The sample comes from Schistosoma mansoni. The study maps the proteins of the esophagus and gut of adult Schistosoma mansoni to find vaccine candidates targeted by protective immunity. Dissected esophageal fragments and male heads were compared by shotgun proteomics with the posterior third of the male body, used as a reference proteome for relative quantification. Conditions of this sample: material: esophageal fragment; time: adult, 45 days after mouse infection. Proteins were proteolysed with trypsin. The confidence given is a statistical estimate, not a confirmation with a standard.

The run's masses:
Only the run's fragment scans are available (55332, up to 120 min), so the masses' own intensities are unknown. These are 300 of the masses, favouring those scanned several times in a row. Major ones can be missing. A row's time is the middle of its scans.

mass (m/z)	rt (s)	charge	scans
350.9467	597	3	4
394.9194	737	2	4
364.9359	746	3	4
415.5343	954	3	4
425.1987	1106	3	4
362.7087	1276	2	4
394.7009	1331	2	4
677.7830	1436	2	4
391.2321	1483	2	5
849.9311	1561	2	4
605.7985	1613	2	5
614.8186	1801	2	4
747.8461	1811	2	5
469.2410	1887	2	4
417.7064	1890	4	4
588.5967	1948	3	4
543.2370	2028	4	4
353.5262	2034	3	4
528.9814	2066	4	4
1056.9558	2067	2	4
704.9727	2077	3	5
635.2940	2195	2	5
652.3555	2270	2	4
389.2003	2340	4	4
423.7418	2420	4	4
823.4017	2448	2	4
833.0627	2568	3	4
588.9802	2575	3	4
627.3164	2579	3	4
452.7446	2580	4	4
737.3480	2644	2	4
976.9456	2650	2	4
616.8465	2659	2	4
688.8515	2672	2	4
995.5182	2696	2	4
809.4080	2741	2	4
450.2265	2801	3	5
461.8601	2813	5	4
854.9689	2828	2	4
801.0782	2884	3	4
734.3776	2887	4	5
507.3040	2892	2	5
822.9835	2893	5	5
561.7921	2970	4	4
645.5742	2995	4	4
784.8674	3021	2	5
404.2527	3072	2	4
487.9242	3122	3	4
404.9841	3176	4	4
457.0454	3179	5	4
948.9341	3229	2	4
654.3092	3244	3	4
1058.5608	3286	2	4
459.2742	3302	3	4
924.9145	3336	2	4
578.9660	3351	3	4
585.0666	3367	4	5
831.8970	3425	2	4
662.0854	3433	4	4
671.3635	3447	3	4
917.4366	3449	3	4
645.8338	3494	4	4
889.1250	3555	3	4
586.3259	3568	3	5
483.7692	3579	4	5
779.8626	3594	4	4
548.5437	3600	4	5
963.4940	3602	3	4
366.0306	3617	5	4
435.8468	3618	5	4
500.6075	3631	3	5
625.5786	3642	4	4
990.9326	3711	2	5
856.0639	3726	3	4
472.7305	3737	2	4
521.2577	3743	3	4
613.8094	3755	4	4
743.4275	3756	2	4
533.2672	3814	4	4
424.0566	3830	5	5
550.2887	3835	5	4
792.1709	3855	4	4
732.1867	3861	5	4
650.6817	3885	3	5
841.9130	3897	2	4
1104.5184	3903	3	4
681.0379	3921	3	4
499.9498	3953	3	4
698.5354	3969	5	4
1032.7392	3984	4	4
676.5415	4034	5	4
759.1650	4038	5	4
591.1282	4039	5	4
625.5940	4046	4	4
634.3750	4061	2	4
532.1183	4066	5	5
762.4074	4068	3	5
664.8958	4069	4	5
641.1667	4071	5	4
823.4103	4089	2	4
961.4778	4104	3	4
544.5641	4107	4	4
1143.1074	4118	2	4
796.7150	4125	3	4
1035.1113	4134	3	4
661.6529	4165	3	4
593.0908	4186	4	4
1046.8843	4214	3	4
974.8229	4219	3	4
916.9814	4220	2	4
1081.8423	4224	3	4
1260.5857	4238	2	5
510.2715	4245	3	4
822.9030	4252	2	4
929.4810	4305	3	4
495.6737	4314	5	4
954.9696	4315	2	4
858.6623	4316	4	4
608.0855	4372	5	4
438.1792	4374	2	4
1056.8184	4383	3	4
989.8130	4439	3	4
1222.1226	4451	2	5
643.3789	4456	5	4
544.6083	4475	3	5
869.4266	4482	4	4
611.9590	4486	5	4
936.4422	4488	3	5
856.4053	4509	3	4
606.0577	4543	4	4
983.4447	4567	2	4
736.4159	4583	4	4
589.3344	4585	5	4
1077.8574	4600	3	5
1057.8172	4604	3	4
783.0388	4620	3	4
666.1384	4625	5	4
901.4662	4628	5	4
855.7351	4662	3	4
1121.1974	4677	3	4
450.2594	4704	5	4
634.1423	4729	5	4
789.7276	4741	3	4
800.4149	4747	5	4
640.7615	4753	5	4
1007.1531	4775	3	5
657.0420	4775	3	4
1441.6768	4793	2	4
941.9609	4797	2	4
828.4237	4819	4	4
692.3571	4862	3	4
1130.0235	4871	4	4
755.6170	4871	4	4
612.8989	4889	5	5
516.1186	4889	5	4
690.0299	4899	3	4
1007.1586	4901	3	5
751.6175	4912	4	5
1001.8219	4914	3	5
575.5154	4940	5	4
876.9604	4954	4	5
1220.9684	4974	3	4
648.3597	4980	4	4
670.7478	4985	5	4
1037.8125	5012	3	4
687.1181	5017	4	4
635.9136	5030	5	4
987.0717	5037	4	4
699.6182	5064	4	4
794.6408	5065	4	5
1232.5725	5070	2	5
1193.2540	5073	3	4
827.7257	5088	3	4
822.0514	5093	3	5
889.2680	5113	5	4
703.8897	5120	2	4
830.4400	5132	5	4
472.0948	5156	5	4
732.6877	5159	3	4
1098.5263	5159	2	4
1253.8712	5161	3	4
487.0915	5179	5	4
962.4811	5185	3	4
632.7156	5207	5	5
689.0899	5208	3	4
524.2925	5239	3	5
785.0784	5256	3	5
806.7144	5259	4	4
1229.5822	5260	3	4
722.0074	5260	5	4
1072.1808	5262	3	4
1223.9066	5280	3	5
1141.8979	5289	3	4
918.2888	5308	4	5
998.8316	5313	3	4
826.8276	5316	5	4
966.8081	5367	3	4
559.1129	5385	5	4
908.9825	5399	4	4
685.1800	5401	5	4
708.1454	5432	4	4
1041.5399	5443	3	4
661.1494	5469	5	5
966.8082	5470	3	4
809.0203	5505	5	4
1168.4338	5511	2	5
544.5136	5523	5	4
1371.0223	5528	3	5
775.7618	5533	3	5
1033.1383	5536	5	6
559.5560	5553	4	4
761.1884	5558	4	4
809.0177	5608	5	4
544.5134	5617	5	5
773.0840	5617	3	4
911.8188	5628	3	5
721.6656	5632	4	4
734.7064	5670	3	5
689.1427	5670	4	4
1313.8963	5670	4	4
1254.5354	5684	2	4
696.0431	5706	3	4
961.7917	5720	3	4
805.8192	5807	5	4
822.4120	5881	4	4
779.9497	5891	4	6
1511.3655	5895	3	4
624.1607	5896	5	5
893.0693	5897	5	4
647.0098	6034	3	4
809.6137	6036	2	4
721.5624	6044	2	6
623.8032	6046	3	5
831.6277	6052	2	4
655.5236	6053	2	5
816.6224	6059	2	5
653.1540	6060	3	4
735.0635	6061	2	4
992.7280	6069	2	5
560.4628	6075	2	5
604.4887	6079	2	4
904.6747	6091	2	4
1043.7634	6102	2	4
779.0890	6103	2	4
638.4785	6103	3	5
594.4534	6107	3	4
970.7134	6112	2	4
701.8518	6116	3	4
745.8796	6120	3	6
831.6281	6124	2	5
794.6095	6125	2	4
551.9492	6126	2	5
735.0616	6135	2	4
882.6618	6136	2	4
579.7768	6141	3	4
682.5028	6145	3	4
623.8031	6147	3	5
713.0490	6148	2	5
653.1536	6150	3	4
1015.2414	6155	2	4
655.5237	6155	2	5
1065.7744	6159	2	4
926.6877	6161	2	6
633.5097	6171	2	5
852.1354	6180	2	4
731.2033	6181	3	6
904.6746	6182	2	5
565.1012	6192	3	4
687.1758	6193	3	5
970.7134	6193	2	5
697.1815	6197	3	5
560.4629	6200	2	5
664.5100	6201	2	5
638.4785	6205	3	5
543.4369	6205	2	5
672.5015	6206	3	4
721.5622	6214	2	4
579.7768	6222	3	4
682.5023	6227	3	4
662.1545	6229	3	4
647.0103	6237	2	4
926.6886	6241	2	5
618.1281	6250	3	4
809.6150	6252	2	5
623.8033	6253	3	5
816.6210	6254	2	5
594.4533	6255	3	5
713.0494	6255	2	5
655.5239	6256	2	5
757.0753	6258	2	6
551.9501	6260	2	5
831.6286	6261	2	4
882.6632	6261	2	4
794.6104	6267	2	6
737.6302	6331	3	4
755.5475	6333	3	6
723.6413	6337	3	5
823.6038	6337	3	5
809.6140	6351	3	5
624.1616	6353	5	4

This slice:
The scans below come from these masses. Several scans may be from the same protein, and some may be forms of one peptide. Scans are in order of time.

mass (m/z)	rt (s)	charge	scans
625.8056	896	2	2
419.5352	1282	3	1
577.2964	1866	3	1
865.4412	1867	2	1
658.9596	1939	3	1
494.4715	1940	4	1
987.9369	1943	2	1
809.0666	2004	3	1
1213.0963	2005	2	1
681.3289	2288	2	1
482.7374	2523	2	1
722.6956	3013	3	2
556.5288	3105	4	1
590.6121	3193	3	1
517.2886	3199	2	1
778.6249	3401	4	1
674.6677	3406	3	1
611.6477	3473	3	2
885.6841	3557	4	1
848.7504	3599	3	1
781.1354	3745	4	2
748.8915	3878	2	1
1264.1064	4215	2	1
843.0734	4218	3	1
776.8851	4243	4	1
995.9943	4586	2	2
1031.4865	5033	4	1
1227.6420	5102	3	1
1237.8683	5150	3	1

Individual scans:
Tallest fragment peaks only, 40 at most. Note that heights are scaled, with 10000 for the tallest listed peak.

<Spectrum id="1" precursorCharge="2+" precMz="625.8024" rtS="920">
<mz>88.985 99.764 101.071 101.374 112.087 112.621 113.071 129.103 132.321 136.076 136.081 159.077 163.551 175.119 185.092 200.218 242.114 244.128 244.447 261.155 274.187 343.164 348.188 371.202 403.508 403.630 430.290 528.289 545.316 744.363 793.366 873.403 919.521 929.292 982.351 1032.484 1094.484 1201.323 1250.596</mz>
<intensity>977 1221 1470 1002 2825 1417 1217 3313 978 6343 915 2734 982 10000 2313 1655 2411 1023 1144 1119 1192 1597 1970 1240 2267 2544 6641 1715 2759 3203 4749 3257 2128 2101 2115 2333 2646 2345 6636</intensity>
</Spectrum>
What it could be:
* ASTTETDDVRR - 0.90
From: Succinate dehydrogenase assembly factor 2, mitochondrial (G4VFH6)
Annotated peaks: imm. R-NH3 = 112.087, b2 = 159.077, y1 = 175.119, b3-H2O = 242.114, b4-H2O = 343.164, int(DVR) = 371.202, y3 = 430.290, y4-NH3 = 528.289, y4 = 545.316, y6-NH3 = 744.363, y7-NH3 = 873.403, p = 1250.596

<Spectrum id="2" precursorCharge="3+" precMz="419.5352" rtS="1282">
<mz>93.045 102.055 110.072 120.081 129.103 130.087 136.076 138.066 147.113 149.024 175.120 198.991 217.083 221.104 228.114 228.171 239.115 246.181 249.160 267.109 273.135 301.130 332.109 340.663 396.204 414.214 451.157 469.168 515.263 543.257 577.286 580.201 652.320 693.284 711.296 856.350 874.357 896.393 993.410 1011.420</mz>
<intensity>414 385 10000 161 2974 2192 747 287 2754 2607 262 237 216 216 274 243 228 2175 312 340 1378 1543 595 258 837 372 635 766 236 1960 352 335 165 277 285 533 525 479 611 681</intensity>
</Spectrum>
What it could be:
* HYLEHTDDVK - 0.99
From: Putative WD-repeat protein (A0A3Q0KRN3)
Annotated peaks: imm. E = 102.055, imm. H = 110.072, y1-H2O = 129.103, y1-NH3 = 130.087, imm. Y = 136.076, y1 = 147.113, int(TD) = 217.083, int(HT-H2O) = 221.104, y2-H2O = 228.171, int(HT) = 239.115, y2 = 246.181, int(EH) = 267.109, a2 = 273.135, b2 = 301.130, int(TDD) = 332.109, b5^2 = 340.663, b3-H2O = 396.204, b3 = 414.214, int(HTDD) = 469.168, a4 = 515.263, b4 = 543.257, y5 = 577.286, b7 = 896.393, b8-H2O = 993.410, b8 = 1011.420

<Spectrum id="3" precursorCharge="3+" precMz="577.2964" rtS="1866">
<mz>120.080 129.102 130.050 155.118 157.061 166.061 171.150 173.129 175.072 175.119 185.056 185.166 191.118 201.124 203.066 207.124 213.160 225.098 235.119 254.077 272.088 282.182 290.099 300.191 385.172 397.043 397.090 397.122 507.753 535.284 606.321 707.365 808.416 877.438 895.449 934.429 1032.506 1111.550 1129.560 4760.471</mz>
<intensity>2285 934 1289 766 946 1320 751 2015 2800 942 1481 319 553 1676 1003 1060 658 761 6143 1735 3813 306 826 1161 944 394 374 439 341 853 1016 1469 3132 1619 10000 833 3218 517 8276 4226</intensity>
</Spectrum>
What it could be:
* DSSLVVPHSTTASTTAR - 0.99
From: Putative WD-repeat protein (A0A3Q0KRN3)
Annotated peaks: int(SL-CO) = 173.129, a2 = 175.072, y1 = 175.119, b2-H2O = 185.056, int(LV-CO) = 185.166, int(SL) = 201.124, b2 = 203.066, int(PH-CO) = 207.124, int(LV) = 213.160, int(HS) = 225.098, int(PH) = 235.119, b3-H2O = 272.088, int(SLV-H2O) = 282.182, b3 = 290.099, int(SLV) = 300.191, b4-H2O = 385.172, y10-H2O^2 = 507.753, y5 = 535.284, y6 = 606.321, y7 = 707.365, y8 = 808.416, y9-H2O = 877.438, y9 = 895.449, y10 = 1032.506, y11-H2O = 1111.550, y11 = 1129.560

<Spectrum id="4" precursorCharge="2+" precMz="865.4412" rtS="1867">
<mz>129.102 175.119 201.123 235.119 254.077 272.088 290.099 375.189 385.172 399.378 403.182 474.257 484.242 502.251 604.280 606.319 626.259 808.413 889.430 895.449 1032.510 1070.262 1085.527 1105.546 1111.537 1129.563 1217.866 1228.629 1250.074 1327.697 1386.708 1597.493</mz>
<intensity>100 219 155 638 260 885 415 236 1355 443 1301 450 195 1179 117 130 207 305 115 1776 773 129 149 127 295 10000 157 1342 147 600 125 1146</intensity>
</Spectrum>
Same neutral mass as scan 3, in a different charge state and at about the same time. Recurring here: scan 3's b3, y1, y6, y8, y9, y10 and y11.
What it could be:
* DSSLVVPHSTTASTTAR - 0.99
From: Putative WD-repeat protein (A0A3Q0KRN3)
Annotated peaks: y1 = 175.119, int(SL) = 201.123, int(PH) = 235.119, b3-H2O = 272.088, b3 = 290.099, a4 = 375.189, b4-H2O = 385.172, b4 = 403.182, a5 = 474.257, b5-H2O = 484.242, b5 = 502.251, y6 = 606.319, y8 = 808.413, y9 = 895.449, y10 = 1032.510, y11 = 1129.563, y12 = 1228.629, y13 = 1327.697

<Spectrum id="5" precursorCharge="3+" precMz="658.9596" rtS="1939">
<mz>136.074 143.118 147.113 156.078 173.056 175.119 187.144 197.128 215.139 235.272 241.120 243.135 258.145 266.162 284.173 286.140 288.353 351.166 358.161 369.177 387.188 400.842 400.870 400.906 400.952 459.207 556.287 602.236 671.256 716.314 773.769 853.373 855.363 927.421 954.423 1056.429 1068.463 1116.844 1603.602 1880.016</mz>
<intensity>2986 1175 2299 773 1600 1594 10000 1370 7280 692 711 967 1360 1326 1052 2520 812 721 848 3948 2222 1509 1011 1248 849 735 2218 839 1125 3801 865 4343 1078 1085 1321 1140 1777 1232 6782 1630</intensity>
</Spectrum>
What it could be:
* DGLTLEDYNTHC(+57.02)SANHK - 0.99
From: 26S proteasome non-ATPase regulatory subunit 14 (SmPOH, O16154)
Annotated peaks: imm. Y = 136.074, y1 = 147.113, b2 = 173.056, a3 = 258.145, y2-H2O = 266.162, y2 = 284.173, b3 = 286.140, int(LED) = 358.161, b4-H2O = 369.177, b4 = 387.188, int(TLED) = 459.207, y5 = 556.287, y6 = 716.314, y7 = 853.373, y8 = 954.423, y9 = 1068.463

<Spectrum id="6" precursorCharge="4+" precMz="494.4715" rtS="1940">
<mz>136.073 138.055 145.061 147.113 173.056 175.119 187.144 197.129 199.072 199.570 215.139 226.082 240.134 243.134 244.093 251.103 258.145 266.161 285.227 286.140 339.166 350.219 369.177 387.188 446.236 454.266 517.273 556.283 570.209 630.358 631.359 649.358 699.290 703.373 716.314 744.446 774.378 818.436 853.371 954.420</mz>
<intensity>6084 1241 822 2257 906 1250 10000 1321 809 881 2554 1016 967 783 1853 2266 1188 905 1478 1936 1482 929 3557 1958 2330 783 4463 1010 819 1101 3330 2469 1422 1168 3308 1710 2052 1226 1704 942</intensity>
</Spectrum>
Same neutral mass as scan 5, in a different charge state and at about the same time. The peaks in common include scan 5's b2, b3, b4, y1, y5, y6, y7 and y8.
What it could be:
* DGLTLEDYNTHC(+57.02)SANHK - 0.99
From: 26S proteasome non-ATPase regulatory subunit 14 (SmPOH, O16154)
Annotated peaks: imm. Y = 136.073, a2 = 145.061, y1 = 147.113, b2 = 173.056, a3 = 258.145, y2-H2O = 266.161, b3 = 286.140, b4-H2O = 369.177, b4 = 387.188, y5 = 556.283, y6-NH3 = 699.290, y6 = 716.314, y7 = 853.371, y8 = 954.420

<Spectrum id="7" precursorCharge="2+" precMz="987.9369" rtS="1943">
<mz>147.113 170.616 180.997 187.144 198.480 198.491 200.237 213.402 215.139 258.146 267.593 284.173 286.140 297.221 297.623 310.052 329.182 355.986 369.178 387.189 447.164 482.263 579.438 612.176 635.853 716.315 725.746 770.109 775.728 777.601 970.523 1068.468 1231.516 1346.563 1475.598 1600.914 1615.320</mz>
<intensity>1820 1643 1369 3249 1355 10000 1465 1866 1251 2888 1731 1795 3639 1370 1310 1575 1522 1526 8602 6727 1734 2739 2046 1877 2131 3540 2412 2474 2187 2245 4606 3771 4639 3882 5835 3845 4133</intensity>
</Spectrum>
Same neutral mass as scan 5, in a different charge state and at about the same time. The peaks in common include scan 5's b3, b4, y1, y2, y6 and y9.
What it could be:
* DGLTLEDYNTHC(+57.02)SANHK - 0.99
From: 26S proteasome non-ATPase regulatory subunit 14 (SmPOH, O16154)
Annotated peaks: y1 = 147.113, int(LT-CO) = 187.144, int(LT) = 215.139, a3 = 258.146, y2 = 284.173, b3 = 286.140, b4-H2O = 369.178, b4 = 387.189, b5-H2O = 482.263, y6 = 716.315, y9 = 1068.468, y11 = 1346.563, y12 = 1475.598

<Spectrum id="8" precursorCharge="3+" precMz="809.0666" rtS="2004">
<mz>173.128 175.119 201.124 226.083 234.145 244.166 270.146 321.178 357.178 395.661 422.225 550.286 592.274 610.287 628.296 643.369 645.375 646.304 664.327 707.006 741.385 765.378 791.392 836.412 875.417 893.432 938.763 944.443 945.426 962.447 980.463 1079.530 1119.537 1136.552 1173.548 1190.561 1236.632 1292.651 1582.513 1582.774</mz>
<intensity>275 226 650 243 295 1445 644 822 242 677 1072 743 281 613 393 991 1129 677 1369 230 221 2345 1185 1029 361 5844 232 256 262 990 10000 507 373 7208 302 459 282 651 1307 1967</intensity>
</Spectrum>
What it could be:
* LSSSSTTLNNQGVGVSGATNQTSSK - 0.99
From: a variant or close relative of Putative WD-repeat protein (A0A3Q0KRN3)
Annotated peaks: a2 = 173.128, b2 = 201.124, y2 = 234.145, b3-H2O = 270.146, y3 = 321.178, b4-H2O = 357.178, y4 = 422.225, y5 = 550.286, b7-H2O = 646.304, b7 = 664.327, y7 = 765.378, y8 = 836.412, y9-H2O = 875.417, y9 = 893.432, y10-H2O = 962.447, y10 = 980.463, y11 = 1079.530, y12-NH3 = 1119.537, y12 = 1136.552, b12-NH3 = 1173.548, b12 = 1190.561, y14 = 1292.651

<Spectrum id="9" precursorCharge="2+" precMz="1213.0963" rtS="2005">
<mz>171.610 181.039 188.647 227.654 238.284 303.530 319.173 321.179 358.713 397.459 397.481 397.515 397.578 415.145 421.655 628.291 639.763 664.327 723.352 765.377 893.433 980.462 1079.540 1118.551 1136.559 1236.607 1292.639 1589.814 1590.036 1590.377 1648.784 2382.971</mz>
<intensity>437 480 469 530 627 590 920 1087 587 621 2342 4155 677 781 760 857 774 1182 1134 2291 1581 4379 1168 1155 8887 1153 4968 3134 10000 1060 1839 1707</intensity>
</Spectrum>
The same neutral mass as scan 8, in a different charge state and at about the same time. Recurring here: that scan's b7, y3, y7, y9, y10, y11, y12 and y14.
What it could be:
* LSSSSTTLNNQGVGVSGATNQTSSK - 0.90
From: a variant or close relative of Putative WD-repeat protein (A0A3Q0KRN3)
Annotated peaks: y3 = 321.179, b7 = 664.327, y7 = 765.377, y9 = 893.433, y10 = 980.462, y11 = 1079.540, y12-H2O = 1118.551, y12 = 1136.559, y14 = 1292.639, y17 = 1648.784

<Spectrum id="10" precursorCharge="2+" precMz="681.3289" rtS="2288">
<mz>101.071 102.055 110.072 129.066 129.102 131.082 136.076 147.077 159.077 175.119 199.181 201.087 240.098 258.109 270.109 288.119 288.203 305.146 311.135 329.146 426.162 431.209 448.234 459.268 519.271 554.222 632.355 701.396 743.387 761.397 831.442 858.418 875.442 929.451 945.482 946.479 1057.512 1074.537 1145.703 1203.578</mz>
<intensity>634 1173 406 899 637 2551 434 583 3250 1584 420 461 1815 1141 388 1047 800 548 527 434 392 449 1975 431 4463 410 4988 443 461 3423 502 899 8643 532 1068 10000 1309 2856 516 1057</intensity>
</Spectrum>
What it could be:
* SAEQANELAC(+57.02)LR - 0.99
From: Putative WD-repeat protein (A0A3Q0KRN3)
Annotated peaks: imm. Q = 101.071, imm. E = 102.055, a2 = 131.082, b2 = 159.077, y1 = 175.119, int(AE) = 201.087, int(EQ-H2O) = 240.098, int(EQ) = 258.109, b3-H2O = 270.109, b3 = 288.119, y2 = 288.203, int(AEQ-H2O) = 311.135, int(AEQ) = 329.146, y3-NH3 = 431.209, y3 = 448.234, y4 = 519.271, y5 = 632.355, y6-H2O = 743.387, y6 = 761.397, y7-NH3 = 858.418, y7 = 875.442, y8-NH3 = 929.451, y8 = 946.479, y9-NH3 = 1057.512, y9 = 1074.537, y10 = 1203.578

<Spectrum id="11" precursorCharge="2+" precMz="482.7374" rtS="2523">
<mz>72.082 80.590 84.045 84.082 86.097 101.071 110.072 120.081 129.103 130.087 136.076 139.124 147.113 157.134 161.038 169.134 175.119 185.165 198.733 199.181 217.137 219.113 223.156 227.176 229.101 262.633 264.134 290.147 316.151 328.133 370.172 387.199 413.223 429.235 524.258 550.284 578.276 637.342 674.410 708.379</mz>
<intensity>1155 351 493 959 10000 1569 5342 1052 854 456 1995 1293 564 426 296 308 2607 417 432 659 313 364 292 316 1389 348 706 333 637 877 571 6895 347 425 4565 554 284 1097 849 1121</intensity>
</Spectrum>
What it could be:
* C(+39.99)IAIHPDR - 0.75
From: Putative WD-repeat protein (A0A3Q0KRN3), if the peptide is right
Annotated peaks: imm. L/I = 86.097, imm. H = 110.072, y1 = 175.119, a2 = 229.101, y4^2 = 262.633, y2 = 290.147, b3 = 328.133, y3-NH3 = 370.172, y3 = 387.199, y4 = 524.258, a5 = 550.284, b5 = 578.276, y5 = 637.342, y6 = 708.379

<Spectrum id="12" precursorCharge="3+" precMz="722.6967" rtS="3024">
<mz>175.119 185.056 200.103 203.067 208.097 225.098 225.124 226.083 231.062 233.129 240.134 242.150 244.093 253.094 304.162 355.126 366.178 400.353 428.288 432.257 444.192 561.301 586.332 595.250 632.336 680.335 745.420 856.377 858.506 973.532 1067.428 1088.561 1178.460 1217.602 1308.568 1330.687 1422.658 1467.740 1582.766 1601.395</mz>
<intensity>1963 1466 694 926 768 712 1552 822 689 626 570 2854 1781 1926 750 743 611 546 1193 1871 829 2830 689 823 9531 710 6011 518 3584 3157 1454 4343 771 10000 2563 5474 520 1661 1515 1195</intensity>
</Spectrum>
What it could be:
* LQNEVDHLEDDLLAEKER - 0.99
From: Tropomyosin-1 (P42637)
Annotated peaks: y1 = 175.119, int(DD-CO) = 203.067, int(DH-CO) = 225.098, b2-NH3 = 225.124, int(NE-H2O) = 226.083, int(DD) = 231.062, b2 = 242.150, int(NE) = 244.093, int(DH) = 253.094, y2 = 304.162, int(DHL) = 366.178, y3 = 432.257, y4 = 561.301, y5 = 632.336, y6 = 745.420, y7 = 858.506, y8 = 973.532, y9 = 1088.561, y10 = 1217.602, b11 = 1308.568, y11 = 1330.687, y12 = 1467.740, y13 = 1582.766

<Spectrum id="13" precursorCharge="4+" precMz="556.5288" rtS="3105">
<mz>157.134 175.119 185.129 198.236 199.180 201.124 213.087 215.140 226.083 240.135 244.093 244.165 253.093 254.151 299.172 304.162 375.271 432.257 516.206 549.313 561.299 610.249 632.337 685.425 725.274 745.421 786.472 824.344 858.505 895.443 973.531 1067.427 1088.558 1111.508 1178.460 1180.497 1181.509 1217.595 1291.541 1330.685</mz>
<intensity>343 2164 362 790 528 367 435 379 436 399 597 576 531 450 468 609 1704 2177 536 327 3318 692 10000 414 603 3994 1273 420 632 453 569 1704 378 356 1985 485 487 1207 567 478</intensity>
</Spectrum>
Against scan 12, this peptide measures about 57.02 Da heavier. The peaks in common include scan 12's y4, y5, y6, y7, y8, y9, y10 and y11. Shifted by that mass: that scan's b2 to 299.172.
What it could be:
* (+57.02)-LQNEVDHLEDDLLAEKER - 0.70
From: Tropomyosin-1 (P42637), if the peptide is right
Annotated peaks: int(LA-CO) = 157.134, y1 = 175.119, int(LA) = 185.129, int(NE-H2O) = 226.083, int(NE) = 244.093, int(DH) = 253.093, b2 = 299.172, y2 = 304.162, y3 = 432.257, y4 = 561.299, y5 = 632.337, y6 = 745.421, y7 = 858.505, y8 = 973.531, y9 = 1088.558, y10 = 1217.595, y11 = 1330.685

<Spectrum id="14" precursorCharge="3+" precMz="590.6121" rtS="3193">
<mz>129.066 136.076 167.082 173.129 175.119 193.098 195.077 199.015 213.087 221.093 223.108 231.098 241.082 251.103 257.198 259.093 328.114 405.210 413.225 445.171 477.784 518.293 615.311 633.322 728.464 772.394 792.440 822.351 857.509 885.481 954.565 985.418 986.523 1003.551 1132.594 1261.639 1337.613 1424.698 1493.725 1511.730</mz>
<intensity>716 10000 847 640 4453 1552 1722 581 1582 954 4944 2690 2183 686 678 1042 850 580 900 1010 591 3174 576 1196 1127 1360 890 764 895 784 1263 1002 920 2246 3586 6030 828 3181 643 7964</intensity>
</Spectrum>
What it could be:
* EESYEETIRDLTER - 0.99
From: Tropomyosin-1 (P42637)
Annotated peaks: imm. Y = 136.076, y1 = 175.119, int(SY-CO) = 223.108, a2 = 231.098, b2-H2O = 241.082, int(SY) = 251.103, b2 = 259.093, b3-H2O = 328.114, y3 = 405.210, y4 = 518.293, y5-H2O = 615.311, y5 = 633.322, y6-NH3 = 772.394, y7-NH3 = 885.481, y8-NH3 = 986.523, y8 = 1003.551, y9 = 1132.594, y10 = 1261.639, y11 = 1424.698, y12-H2O = 1493.725, y12 = 1511.730

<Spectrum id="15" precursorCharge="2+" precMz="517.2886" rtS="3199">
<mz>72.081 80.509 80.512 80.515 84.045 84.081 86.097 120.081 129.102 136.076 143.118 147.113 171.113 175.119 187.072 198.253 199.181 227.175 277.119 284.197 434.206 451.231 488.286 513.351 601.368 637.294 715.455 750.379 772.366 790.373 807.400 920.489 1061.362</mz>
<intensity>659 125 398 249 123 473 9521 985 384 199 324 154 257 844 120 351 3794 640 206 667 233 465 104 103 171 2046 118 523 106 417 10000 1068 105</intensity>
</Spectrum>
What it could be:
* IIGLGEFER - 0.99
From: Putative WD-repeat protein (A0A3Q0KRN3)
Annotated peaks: imm. E-H2O = 84.045, imm. L/I = 86.097, imm. F = 120.081, int(IG-CO) = 143.118, int(IG) = 171.113, y1 = 175.119, int(GE) = 187.072, a2 = 199.181, b2 = 227.175, int(EF) = 277.119, b3 = 284.197, y3-NH3 = 434.206, y3 = 451.231, y5 = 637.294, y6 = 750.379, y7-NH3 = 790.373, y7 = 807.400, y8 = 920.489

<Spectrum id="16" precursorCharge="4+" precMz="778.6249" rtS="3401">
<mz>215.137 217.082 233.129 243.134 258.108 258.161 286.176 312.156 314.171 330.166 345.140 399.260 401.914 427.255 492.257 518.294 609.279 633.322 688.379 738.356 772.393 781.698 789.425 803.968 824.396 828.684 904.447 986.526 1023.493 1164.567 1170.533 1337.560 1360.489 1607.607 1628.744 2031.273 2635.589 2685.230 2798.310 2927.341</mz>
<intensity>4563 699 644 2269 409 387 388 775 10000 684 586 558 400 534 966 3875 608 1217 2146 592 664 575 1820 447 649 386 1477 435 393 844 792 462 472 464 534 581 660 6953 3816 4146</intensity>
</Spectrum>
What it could be:
* ALEISEQESAQREESYEETIRDLTER - 0.60
From: Tropomyosin-1 (P42637), if the peptide is right
Annotated peaks: int(SE) = 217.082, int(LE) = 243.134, int(EQ) = 258.108, a3 = 286.176, int(EIS-H2O) = 312.156, b3 = 314.171, int(EIS) = 330.166, int(SEQ) = 345.140, a4 = 399.260, b4 = 427.255, y4 = 518.294, y5 = 633.322, y6-NH3 = 772.393, y6 = 789.425, y8-NH3 = 986.526, y22 = 2685.230, y23 = 2798.310, y24 = 2927.341

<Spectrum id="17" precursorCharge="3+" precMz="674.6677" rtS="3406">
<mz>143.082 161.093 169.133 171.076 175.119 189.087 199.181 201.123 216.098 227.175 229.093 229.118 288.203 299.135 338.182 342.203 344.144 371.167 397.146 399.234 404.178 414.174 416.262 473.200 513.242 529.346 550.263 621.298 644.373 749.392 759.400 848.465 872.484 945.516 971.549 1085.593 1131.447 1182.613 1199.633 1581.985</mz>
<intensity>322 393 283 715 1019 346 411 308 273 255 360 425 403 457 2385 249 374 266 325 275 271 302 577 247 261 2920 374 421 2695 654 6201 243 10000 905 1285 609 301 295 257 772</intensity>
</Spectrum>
What it could be:
* STQSSFGQNNVIDDIQLR - 0.99
From: Succinate dehydrogenase assembly factor 2, mitochondrial (G4VFH6)
Annotated peaks: a2 = 161.093, b2-H2O = 171.076, y1 = 175.119, b2 = 189.087, int(ID-CO) = 201.123, int(QS) = 216.098, int(NN) = 229.093, int(ID) = 229.118, y2 = 288.203, b3-H2O = 299.135, int(IDD) = 344.144, y3-NH3 = 399.234, b4 = 404.178, int(GQNN) = 414.174, y3 = 416.262, b5-H2O = 473.200, y4 = 529.346, y5 = 644.373, y6 = 759.400, y7 = 872.484, y8 = 971.549, y9 = 1085.593, y10-NH3 = 1182.613, y10 = 1199.633

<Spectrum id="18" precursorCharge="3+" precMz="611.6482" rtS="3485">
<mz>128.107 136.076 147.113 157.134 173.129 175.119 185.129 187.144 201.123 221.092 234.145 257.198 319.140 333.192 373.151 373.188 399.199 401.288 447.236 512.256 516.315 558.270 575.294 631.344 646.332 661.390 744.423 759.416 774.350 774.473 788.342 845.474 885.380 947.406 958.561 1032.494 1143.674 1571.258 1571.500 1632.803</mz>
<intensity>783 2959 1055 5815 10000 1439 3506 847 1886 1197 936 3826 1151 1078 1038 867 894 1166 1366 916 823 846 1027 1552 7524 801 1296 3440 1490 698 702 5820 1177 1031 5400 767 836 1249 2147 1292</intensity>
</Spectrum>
What it could be:
* AIVNGFAADNTLAQNWK - 0.90
From: RNA-directed DNA polymerase (Q6IFU0)
Annotated peaks: y1 = 147.113, a2 = 157.134, b2 = 185.129, int(NGF) = 319.140, y2 = 333.192, y3 = 447.236, y4-NH3 = 558.270, y4 = 575.294, y5 = 646.332, y6 = 759.416
Apparently also in the isolation window: SIDSDGDGKLTLDDLIR, charge 3, m/z 611.65; its peaks: y1 = 175.119, b2 = 201.123, y3 = 401.288, y4 = 516.315, y5 = 631.344, y6 = 744.423, y7 = 845.474, y8 = 958.561, y10 = 1143.674, y15 = 1632.803

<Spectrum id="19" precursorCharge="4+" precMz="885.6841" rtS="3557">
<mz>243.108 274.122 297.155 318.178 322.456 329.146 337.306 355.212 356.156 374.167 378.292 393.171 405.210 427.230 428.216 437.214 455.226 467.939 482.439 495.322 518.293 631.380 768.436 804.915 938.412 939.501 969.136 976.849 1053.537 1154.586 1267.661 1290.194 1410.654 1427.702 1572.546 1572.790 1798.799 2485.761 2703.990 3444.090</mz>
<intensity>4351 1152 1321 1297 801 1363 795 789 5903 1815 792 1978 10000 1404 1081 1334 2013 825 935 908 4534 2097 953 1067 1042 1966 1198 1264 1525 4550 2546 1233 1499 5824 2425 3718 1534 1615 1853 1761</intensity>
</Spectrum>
What it could be:
* GTNTVNQIC(+57.02)QGVHEGGIFSLC(+57.02)LTNNGHLISGGGK - 0.90
From: Putative WD-repeat protein (A0A3Q0KRN3)
Annotated peaks: int(NQ) = 243.108, int(IC(+57.02)) = 274.122, y4 = 318.178, b4-H2O = 356.156, b4 = 374.167, y5 = 405.210, b5-H2O = 455.226, y6 = 518.293, y7 = 631.380, y8 = 768.436, y10 = 939.501, y11 = 1053.537, y12 = 1154.586, y14 = 1427.702

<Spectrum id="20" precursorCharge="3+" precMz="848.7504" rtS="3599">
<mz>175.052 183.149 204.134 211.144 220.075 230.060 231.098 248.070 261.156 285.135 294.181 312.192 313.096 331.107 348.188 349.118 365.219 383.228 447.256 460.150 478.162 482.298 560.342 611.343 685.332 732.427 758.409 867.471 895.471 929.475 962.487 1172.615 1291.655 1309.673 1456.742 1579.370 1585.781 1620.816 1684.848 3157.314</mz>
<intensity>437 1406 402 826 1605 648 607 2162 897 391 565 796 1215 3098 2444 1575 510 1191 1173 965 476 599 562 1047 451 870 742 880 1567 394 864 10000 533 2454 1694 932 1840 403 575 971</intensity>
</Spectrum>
What it could be:
* C(+57.02)STEPITAVEFHPLDDATLVSGGK - 0.99
From: Putative WD-repeat protein (A0A3Q0KRN3)
Annotated peaks: int(PI-CO) = 183.149, y2 = 204.134, int(PI) = 211.144, a2 = 220.075, b2-H2O = 230.060, int(TE) = 231.098, b2 = 248.070, y3 = 261.156, int(FH) = 285.135, int(PIT-H2O) = 294.181, int(PIT) = 312.192, b3-H2O = 331.107, y4 = 348.188, b3 = 349.118, int(PITA) = 383.228, y5 = 447.256, b4-H2O = 460.150, b4 = 478.162, int(PITAV) = 482.298, y6 = 560.342, int(PITAVE) = 611.343, y8 = 732.427, y10 = 962.487, y12 = 1172.615, y13-H2O = 1291.655, y13 = 1309.673, y14 = 1456.742, y15 = 1585.781, y16 = 1684.848

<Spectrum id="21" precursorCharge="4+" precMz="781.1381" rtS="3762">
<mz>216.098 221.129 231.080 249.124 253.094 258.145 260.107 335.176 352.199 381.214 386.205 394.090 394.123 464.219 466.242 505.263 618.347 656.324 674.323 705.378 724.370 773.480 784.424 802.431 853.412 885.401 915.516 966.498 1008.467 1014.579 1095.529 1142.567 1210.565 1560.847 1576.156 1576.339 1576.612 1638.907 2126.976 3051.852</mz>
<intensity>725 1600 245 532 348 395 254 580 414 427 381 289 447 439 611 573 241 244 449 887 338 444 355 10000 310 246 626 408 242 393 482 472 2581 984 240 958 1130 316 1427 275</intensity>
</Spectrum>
What it could be:
* TFM(+15.99)GSVSDYVIHHANTAVC(+57.02)VIPSITEQK as its M+1 isotope - 0.85
From: Usp domain-containing protein (G4V5S2)
Annotated peaks: int(NT) = 216.098, a2 = 221.129, b2 = 249.124, y2-NH3 = 258.145, int(VC(+57.02)) = 260.107, y3-H2O = 386.205, y4 = 505.263, y5 = 618.347, int(PSITEQ) = 656.324, y6 = 705.378, y7-H2O = 784.424, y7 = 802.431, y8 = 915.516, y9 = 1014.579

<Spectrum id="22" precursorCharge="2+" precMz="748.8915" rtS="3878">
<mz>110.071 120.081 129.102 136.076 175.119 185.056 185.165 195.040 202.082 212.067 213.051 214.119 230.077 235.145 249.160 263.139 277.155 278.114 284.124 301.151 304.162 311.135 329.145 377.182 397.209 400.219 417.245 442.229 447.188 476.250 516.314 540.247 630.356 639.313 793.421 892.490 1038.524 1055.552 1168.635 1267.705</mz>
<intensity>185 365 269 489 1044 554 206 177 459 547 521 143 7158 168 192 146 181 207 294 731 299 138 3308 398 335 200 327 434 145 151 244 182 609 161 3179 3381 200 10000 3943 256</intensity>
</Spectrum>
What it could be:
* DNVIYVYNVLER - 0.99
From: Putative WD-repeat protein (A0A3Q0KRN3)
Annotated peaks: imm. Y = 136.076, y1 = 175.119, a2 = 202.082, b2-H2O = 212.067, b2-NH3 = 213.051, int(NV) = 214.119, b2 = 230.077, int(YV-CO) = 235.145, int(IY-CO) = 249.160, int(YV) = 263.139, int(IY) = 277.155, int(YN) = 278.114, a3 = 301.151, y2 = 304.162, b3-H2O = 311.135, b3 = 329.145, int(VYN) = 377.182, y3-NH3 = 400.219, y3 = 417.245, b4 = 442.229, int(VYNV) = 476.250, y4 = 516.314, int(YVYN) = 540.247, y5 = 630.356, y6 = 793.421, y7 = 892.490, y8-NH3 = 1038.524, y8 = 1055.552, y9 = 1168.635, y10 = 1267.705

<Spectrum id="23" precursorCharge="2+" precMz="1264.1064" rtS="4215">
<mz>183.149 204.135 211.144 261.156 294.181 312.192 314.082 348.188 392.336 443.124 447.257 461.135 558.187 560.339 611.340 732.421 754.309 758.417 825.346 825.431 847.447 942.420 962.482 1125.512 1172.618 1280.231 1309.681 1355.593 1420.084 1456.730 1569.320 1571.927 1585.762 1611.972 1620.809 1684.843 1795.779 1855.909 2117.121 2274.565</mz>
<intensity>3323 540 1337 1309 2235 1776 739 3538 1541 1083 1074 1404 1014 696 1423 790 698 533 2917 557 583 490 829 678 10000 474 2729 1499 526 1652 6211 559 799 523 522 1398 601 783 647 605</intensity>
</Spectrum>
Compared with scan 20, this peptide measures about 17.03 Da lighter. Recurring here: that scan's y6, y8, y10, y12, y13, y14, y15 and y16. Moved by the same mass: that scan's b4 to 461.135.
What it could be:
* C(+39.99)STEPITAVEFHPLDDATLVSGGK - 0.70
From: Putative WD-repeat protein (A0A3Q0KRN3), if the peptide is right
Annotated peaks: int(PI-CO) = 183.149, y2 = 204.135, int(PI) = 211.144, y3 = 261.156, int(PIT-H2O) = 294.181, int(PIT) = 312.192, b3-H2O = 314.082, y4 = 348.188, b4-H2O = 443.124, y5 = 447.257, b4 = 461.135, b5 = 558.187, y6 = 560.339, int(PITAVE) = 611.340, y8 = 732.421, b7-H2O = 754.309, b8-H2O = 825.346, y9 = 847.447, b9 = 942.420, y10 = 962.482, y12 = 1172.618, y13 = 1309.681, b12 = 1355.593, y14 = 1456.730, y15 = 1585.762, y16 = 1684.843, b16 = 1795.779

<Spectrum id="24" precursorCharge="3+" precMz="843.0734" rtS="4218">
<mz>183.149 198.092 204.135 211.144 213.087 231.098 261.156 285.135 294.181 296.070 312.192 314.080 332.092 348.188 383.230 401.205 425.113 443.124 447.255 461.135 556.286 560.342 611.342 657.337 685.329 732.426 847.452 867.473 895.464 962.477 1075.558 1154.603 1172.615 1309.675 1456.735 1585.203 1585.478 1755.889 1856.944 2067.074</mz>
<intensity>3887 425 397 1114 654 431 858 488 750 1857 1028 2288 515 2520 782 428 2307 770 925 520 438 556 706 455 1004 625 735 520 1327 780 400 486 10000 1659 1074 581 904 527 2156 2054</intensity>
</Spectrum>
Against scan 20, this peptide measures about 17.03 Da lighter. The peaks in common include scan 20's y4, y5, y6, y8, y10, y12, y13 and y14. Shifted by that mass: that scan's b3 to 332.092, b4 to 461.135.
What it could be:
* C(+39.99)STEPITAVEFHPLDDATLVSGGK - 0.70
From: Putative WD-repeat protein (A0A3Q0KRN3), if the peptide is right
Annotated peaks: int(PI-CO) = 183.149, y2 = 204.135, int(PI) = 211.144, int(TE-H2O) = 213.087, int(TE) = 231.098, y3 = 261.156, int(FH) = 285.135, int(PIT-H2O) = 294.181, int(PIT) = 312.192, b3-H2O = 314.080, b3 = 332.092, y4 = 348.188, int(PITA) = 383.230, int(TAVE) = 401.205, b4-H2O = 443.124, y5 = 447.255, b4 = 461.135, y6 = 560.342, int(PITAVE) = 611.342, y8 = 732.426, y9 = 847.452, y10 = 962.477, y11 = 1075.558, y12-H2O = 1154.603, y12 = 1172.615, y13 = 1309.675, y14 = 1456.735, y17 = 1755.889, y18 = 1856.944, y20 = 2067.074

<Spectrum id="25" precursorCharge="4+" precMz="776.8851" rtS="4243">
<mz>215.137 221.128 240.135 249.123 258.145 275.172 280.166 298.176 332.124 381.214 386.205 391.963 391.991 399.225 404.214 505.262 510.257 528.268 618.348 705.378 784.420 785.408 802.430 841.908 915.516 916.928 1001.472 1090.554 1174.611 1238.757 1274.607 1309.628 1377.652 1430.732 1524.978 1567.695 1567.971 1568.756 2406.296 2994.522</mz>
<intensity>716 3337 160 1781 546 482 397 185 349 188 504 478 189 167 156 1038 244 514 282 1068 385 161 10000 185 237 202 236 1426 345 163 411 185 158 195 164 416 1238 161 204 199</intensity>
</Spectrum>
What it could be:
* TFMGSVSDYVIHHANTAVC(+57.02)VIPSITEQK - 0.90
From: Usp domain-containing protein (G4V5S2)
Annotated peaks: int(IT) = 215.137, a2 = 221.128, b2 = 249.123, y2-NH3 = 258.145, y2 = 275.172, int(IPS-H2O) = 280.166, int(IPS) = 298.176, y3-H2O = 386.205, int(PSIT) = 399.225, y3 = 404.214, y4 = 505.262, int(PSITE) = 528.268, y5 = 618.348, y6 = 705.378, y7-H2O = 784.420, y7-NH3 = 785.408, y7 = 802.430, y8 = 915.516, y10 = 1174.611

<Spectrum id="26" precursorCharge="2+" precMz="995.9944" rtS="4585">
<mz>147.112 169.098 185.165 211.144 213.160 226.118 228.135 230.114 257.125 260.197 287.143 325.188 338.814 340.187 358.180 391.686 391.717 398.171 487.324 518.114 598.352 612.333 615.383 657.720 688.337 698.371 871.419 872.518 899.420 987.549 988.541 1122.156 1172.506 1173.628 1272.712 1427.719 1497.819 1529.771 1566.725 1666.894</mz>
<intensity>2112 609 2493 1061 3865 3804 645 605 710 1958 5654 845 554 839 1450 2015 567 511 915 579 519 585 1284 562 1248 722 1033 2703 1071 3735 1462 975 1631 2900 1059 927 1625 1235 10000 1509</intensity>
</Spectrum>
What it could be: not identified

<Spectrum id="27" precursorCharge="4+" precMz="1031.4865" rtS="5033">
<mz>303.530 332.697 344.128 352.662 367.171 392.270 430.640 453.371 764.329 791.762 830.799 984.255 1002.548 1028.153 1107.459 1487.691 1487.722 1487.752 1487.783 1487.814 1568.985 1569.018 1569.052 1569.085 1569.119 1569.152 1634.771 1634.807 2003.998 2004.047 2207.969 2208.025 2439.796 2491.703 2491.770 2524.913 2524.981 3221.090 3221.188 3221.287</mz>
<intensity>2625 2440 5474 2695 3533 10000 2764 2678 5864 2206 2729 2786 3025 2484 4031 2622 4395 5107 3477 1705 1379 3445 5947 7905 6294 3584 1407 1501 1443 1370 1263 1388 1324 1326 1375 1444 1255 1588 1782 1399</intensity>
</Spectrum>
What it could be:
* HQTPGENPMDYFNSLQQMAVQAFPC(+57.02)LDATGRDELIK as its M+1 isotope - 0.55
From: RNA-directed DNA polymerase (Q6IFU0), if the peptide is right
Annotated peaks: int(PMD) = 344.128, b3 = 367.171, b7 = 764.329, y9 = 1002.548, b10 = 1107.459, y13 = 1487.752, y14 = 1634.807, y18 = 2003.998

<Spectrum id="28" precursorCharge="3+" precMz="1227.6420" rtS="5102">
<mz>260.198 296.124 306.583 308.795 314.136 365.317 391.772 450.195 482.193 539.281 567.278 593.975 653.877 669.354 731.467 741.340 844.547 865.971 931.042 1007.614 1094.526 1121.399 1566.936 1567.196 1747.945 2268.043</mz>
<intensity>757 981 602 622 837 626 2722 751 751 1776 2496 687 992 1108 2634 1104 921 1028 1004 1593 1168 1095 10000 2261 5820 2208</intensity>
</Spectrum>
What it could be:
* LGADGLAALGQSNAQPTDGPVPDTAEQVYISSLALLK - 0.60
From: 26S proteasome non-ATPase regulatory subunit 14 (SmPOH, O16154), if the peptide is right
Annotated peaks: y2 = 260.198, int(PTD-H2O) = 296.124, int(PTD) = 314.136, int(PTDGPV) = 567.278, b8 = 669.354, y7 = 731.467, y8 = 844.547, y16-NH3^2 = 865.971, y9 = 1007.614, y16 = 1747.945

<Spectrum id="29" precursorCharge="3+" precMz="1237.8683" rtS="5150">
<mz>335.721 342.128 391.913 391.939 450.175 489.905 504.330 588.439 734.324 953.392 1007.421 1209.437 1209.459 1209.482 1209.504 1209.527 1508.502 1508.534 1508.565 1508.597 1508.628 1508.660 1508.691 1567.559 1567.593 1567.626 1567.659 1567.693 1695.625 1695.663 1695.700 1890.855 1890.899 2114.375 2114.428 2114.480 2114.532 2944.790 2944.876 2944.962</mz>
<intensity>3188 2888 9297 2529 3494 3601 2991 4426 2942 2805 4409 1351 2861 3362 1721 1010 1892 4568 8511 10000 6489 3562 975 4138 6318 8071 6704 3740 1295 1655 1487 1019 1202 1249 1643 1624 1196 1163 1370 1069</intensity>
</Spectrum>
What it could be:
* DLEWASQTC(+57.02)TLGWEVAGIWPSDSDGTDVNAC(+57.02)DR - 0.60
From: Putative WD-repeat protein (A0A3Q0KRN3), if the peptide is right
Annotated peaks: y3 = 450.175, y6 = 734.324, y9 = 1007.421, y11 = 1209.482, y14 = 1508.597

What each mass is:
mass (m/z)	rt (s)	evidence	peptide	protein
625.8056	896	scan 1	ASTTETDDVRR	Succinate dehydrogenase assembly factor 2, mitochondrial (G4VFH6)
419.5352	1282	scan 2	HYLEHTDDVK	Putative WD-repeat protein (A0A3Q0KRN3)
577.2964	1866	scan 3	DSSLVVPHSTTASTTAR	Putative WD-repeat protein (A0A3Q0KRN3)
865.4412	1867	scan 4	DSSLVVPHSTTASTTAR	Putative WD-repeat protein (A0A3Q0KRN3)
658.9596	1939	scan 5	DGLTLEDYNTHC(+57.02)SANHK	SmPOH
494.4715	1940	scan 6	DGLTLEDYNTHC(+57.02)SANHK	SmPOH
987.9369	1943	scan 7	DGLTLEDYNTHC(+57.02)SANHK	SmPOH
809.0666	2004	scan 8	LSSSSTTLNNQGVGVSGATNQTSSK	a variant or close relative of Putative WD-repeat protein (A0A3Q0KRN3)
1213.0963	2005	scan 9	LSSSSTTLNNQGVGVSGATNQTSSK	a variant or close relative of Putative WD-repeat protein (A0A3Q0KRN3)
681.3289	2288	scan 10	SAEQANELAC(+57.02)LR	Putative WD-repeat protein (A0A3Q0KRN3)
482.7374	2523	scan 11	C(+39.99)IAIHPDR (uncertain)	Putative WD-repeat protein (A0A3Q0KRN3), if the peptide is right
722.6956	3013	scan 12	LQNEVDHLEDDLLAEKER	Tropomyosin-1 (P42637)
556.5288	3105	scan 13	(+57.02)-LQNEVDHLEDDLLAEKER (uncertain)	Tropomyosin-1 (P42637), if the peptide is right
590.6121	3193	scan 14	EESYEETIRDLTER	Tropomyosin-1 (P42637)
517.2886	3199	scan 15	IIGLGEFER	Putative WD-repeat protein (A0A3Q0KRN3)
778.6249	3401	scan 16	ALEISEQESAQREESYEETIRDLTER (uncertain)	Tropomyosin-1 (P42637), if the peptide is right
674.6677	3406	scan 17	STQSSFGQNNVIDDIQLR	Succinate dehydrogenase assembly factor 2, mitochondrial (G4VFH6)
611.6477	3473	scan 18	AIVNGFAADNTLAQNWK	RNA-directed DNA polymerase (Q6IFU0)
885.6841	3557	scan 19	GTNTVNQIC(+57.02)QGVHEGGIFSLC(+57.02)LTNNGHLISGGGK	Putative WD-repeat protein (A0A3Q0KRN3)
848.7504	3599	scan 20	C(+57.02)STEPITAVEFHPLDDATLVSGGK	Putative WD-repeat protein (A0A3Q0KRN3)
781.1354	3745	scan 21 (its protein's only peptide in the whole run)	TFM(+15.99)GSVSDYVIHHANTAVC(+57.02)VIPSITEQK as its M+1 isotope	Usp domain-containing protein (G4V5S2) (rests on one peptide)
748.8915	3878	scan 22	DNVIYVYNVLER	Putative WD-repeat protein (A0A3Q0KRN3)
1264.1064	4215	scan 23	C(+39.99)STEPITAVEFHPLDDATLVSGGK (uncertain)	Putative WD-repeat protein (A0A3Q0KRN3), if the peptide is right
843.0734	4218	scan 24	C(+39.99)STEPITAVEFHPLDDATLVSGGK (uncertain)	Putative WD-repeat protein (A0A3Q0KRN3), if the peptide is right
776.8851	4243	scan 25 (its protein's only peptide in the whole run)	TFMGSVSDYVIHHANTAVC(+57.02)VIPSITEQK	Usp domain-containing protein (G4V5S2) (rests on one peptide)
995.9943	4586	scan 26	unlabelled	-
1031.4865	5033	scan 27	HQTPGENPMDYFNSLQQMAVQAFPC(+57.02)LDATGRDELIK as its M+1 isotope (uncertain)	RNA-directed DNA polymerase (Q6IFU0), if the peptide is right
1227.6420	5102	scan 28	LGADGLAALGQSNAQPTDGPVPDTAEQVYISSLALLK (uncertain)	SmPOH, if the peptide is right
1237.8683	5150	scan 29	DLEWASQTC(+57.02)TLGWEVAGIWPSDSDGTDVNAC(+57.02)DR (uncertain)	Putative WD-repeat protein (A0A3Q0KRN3), if the peptide is right

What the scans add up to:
- Scans 1 and 17: 2 peptides of Succinate dehydrogenase assembly factor 2, mitochondrial (G4VFH6). These scans cover residues 37-54 and 59-69 of its 161 residues.
- Scans 2, 3, 4, 8, 9, 10, 15, 19, 20 and 22: 8 peptides of Putative WD-repeat protein (A0A3Q0KRN3) or of its close relatives. Scans 11, 23, 24 and 29 may belong here too.
- Scans 12 and 14: 2 peptides of Tropomyosin-1 (P42637). These scans cover residues 218-231 and 249-266 of its 284 residues. Scans 13 and 16 may belong here too.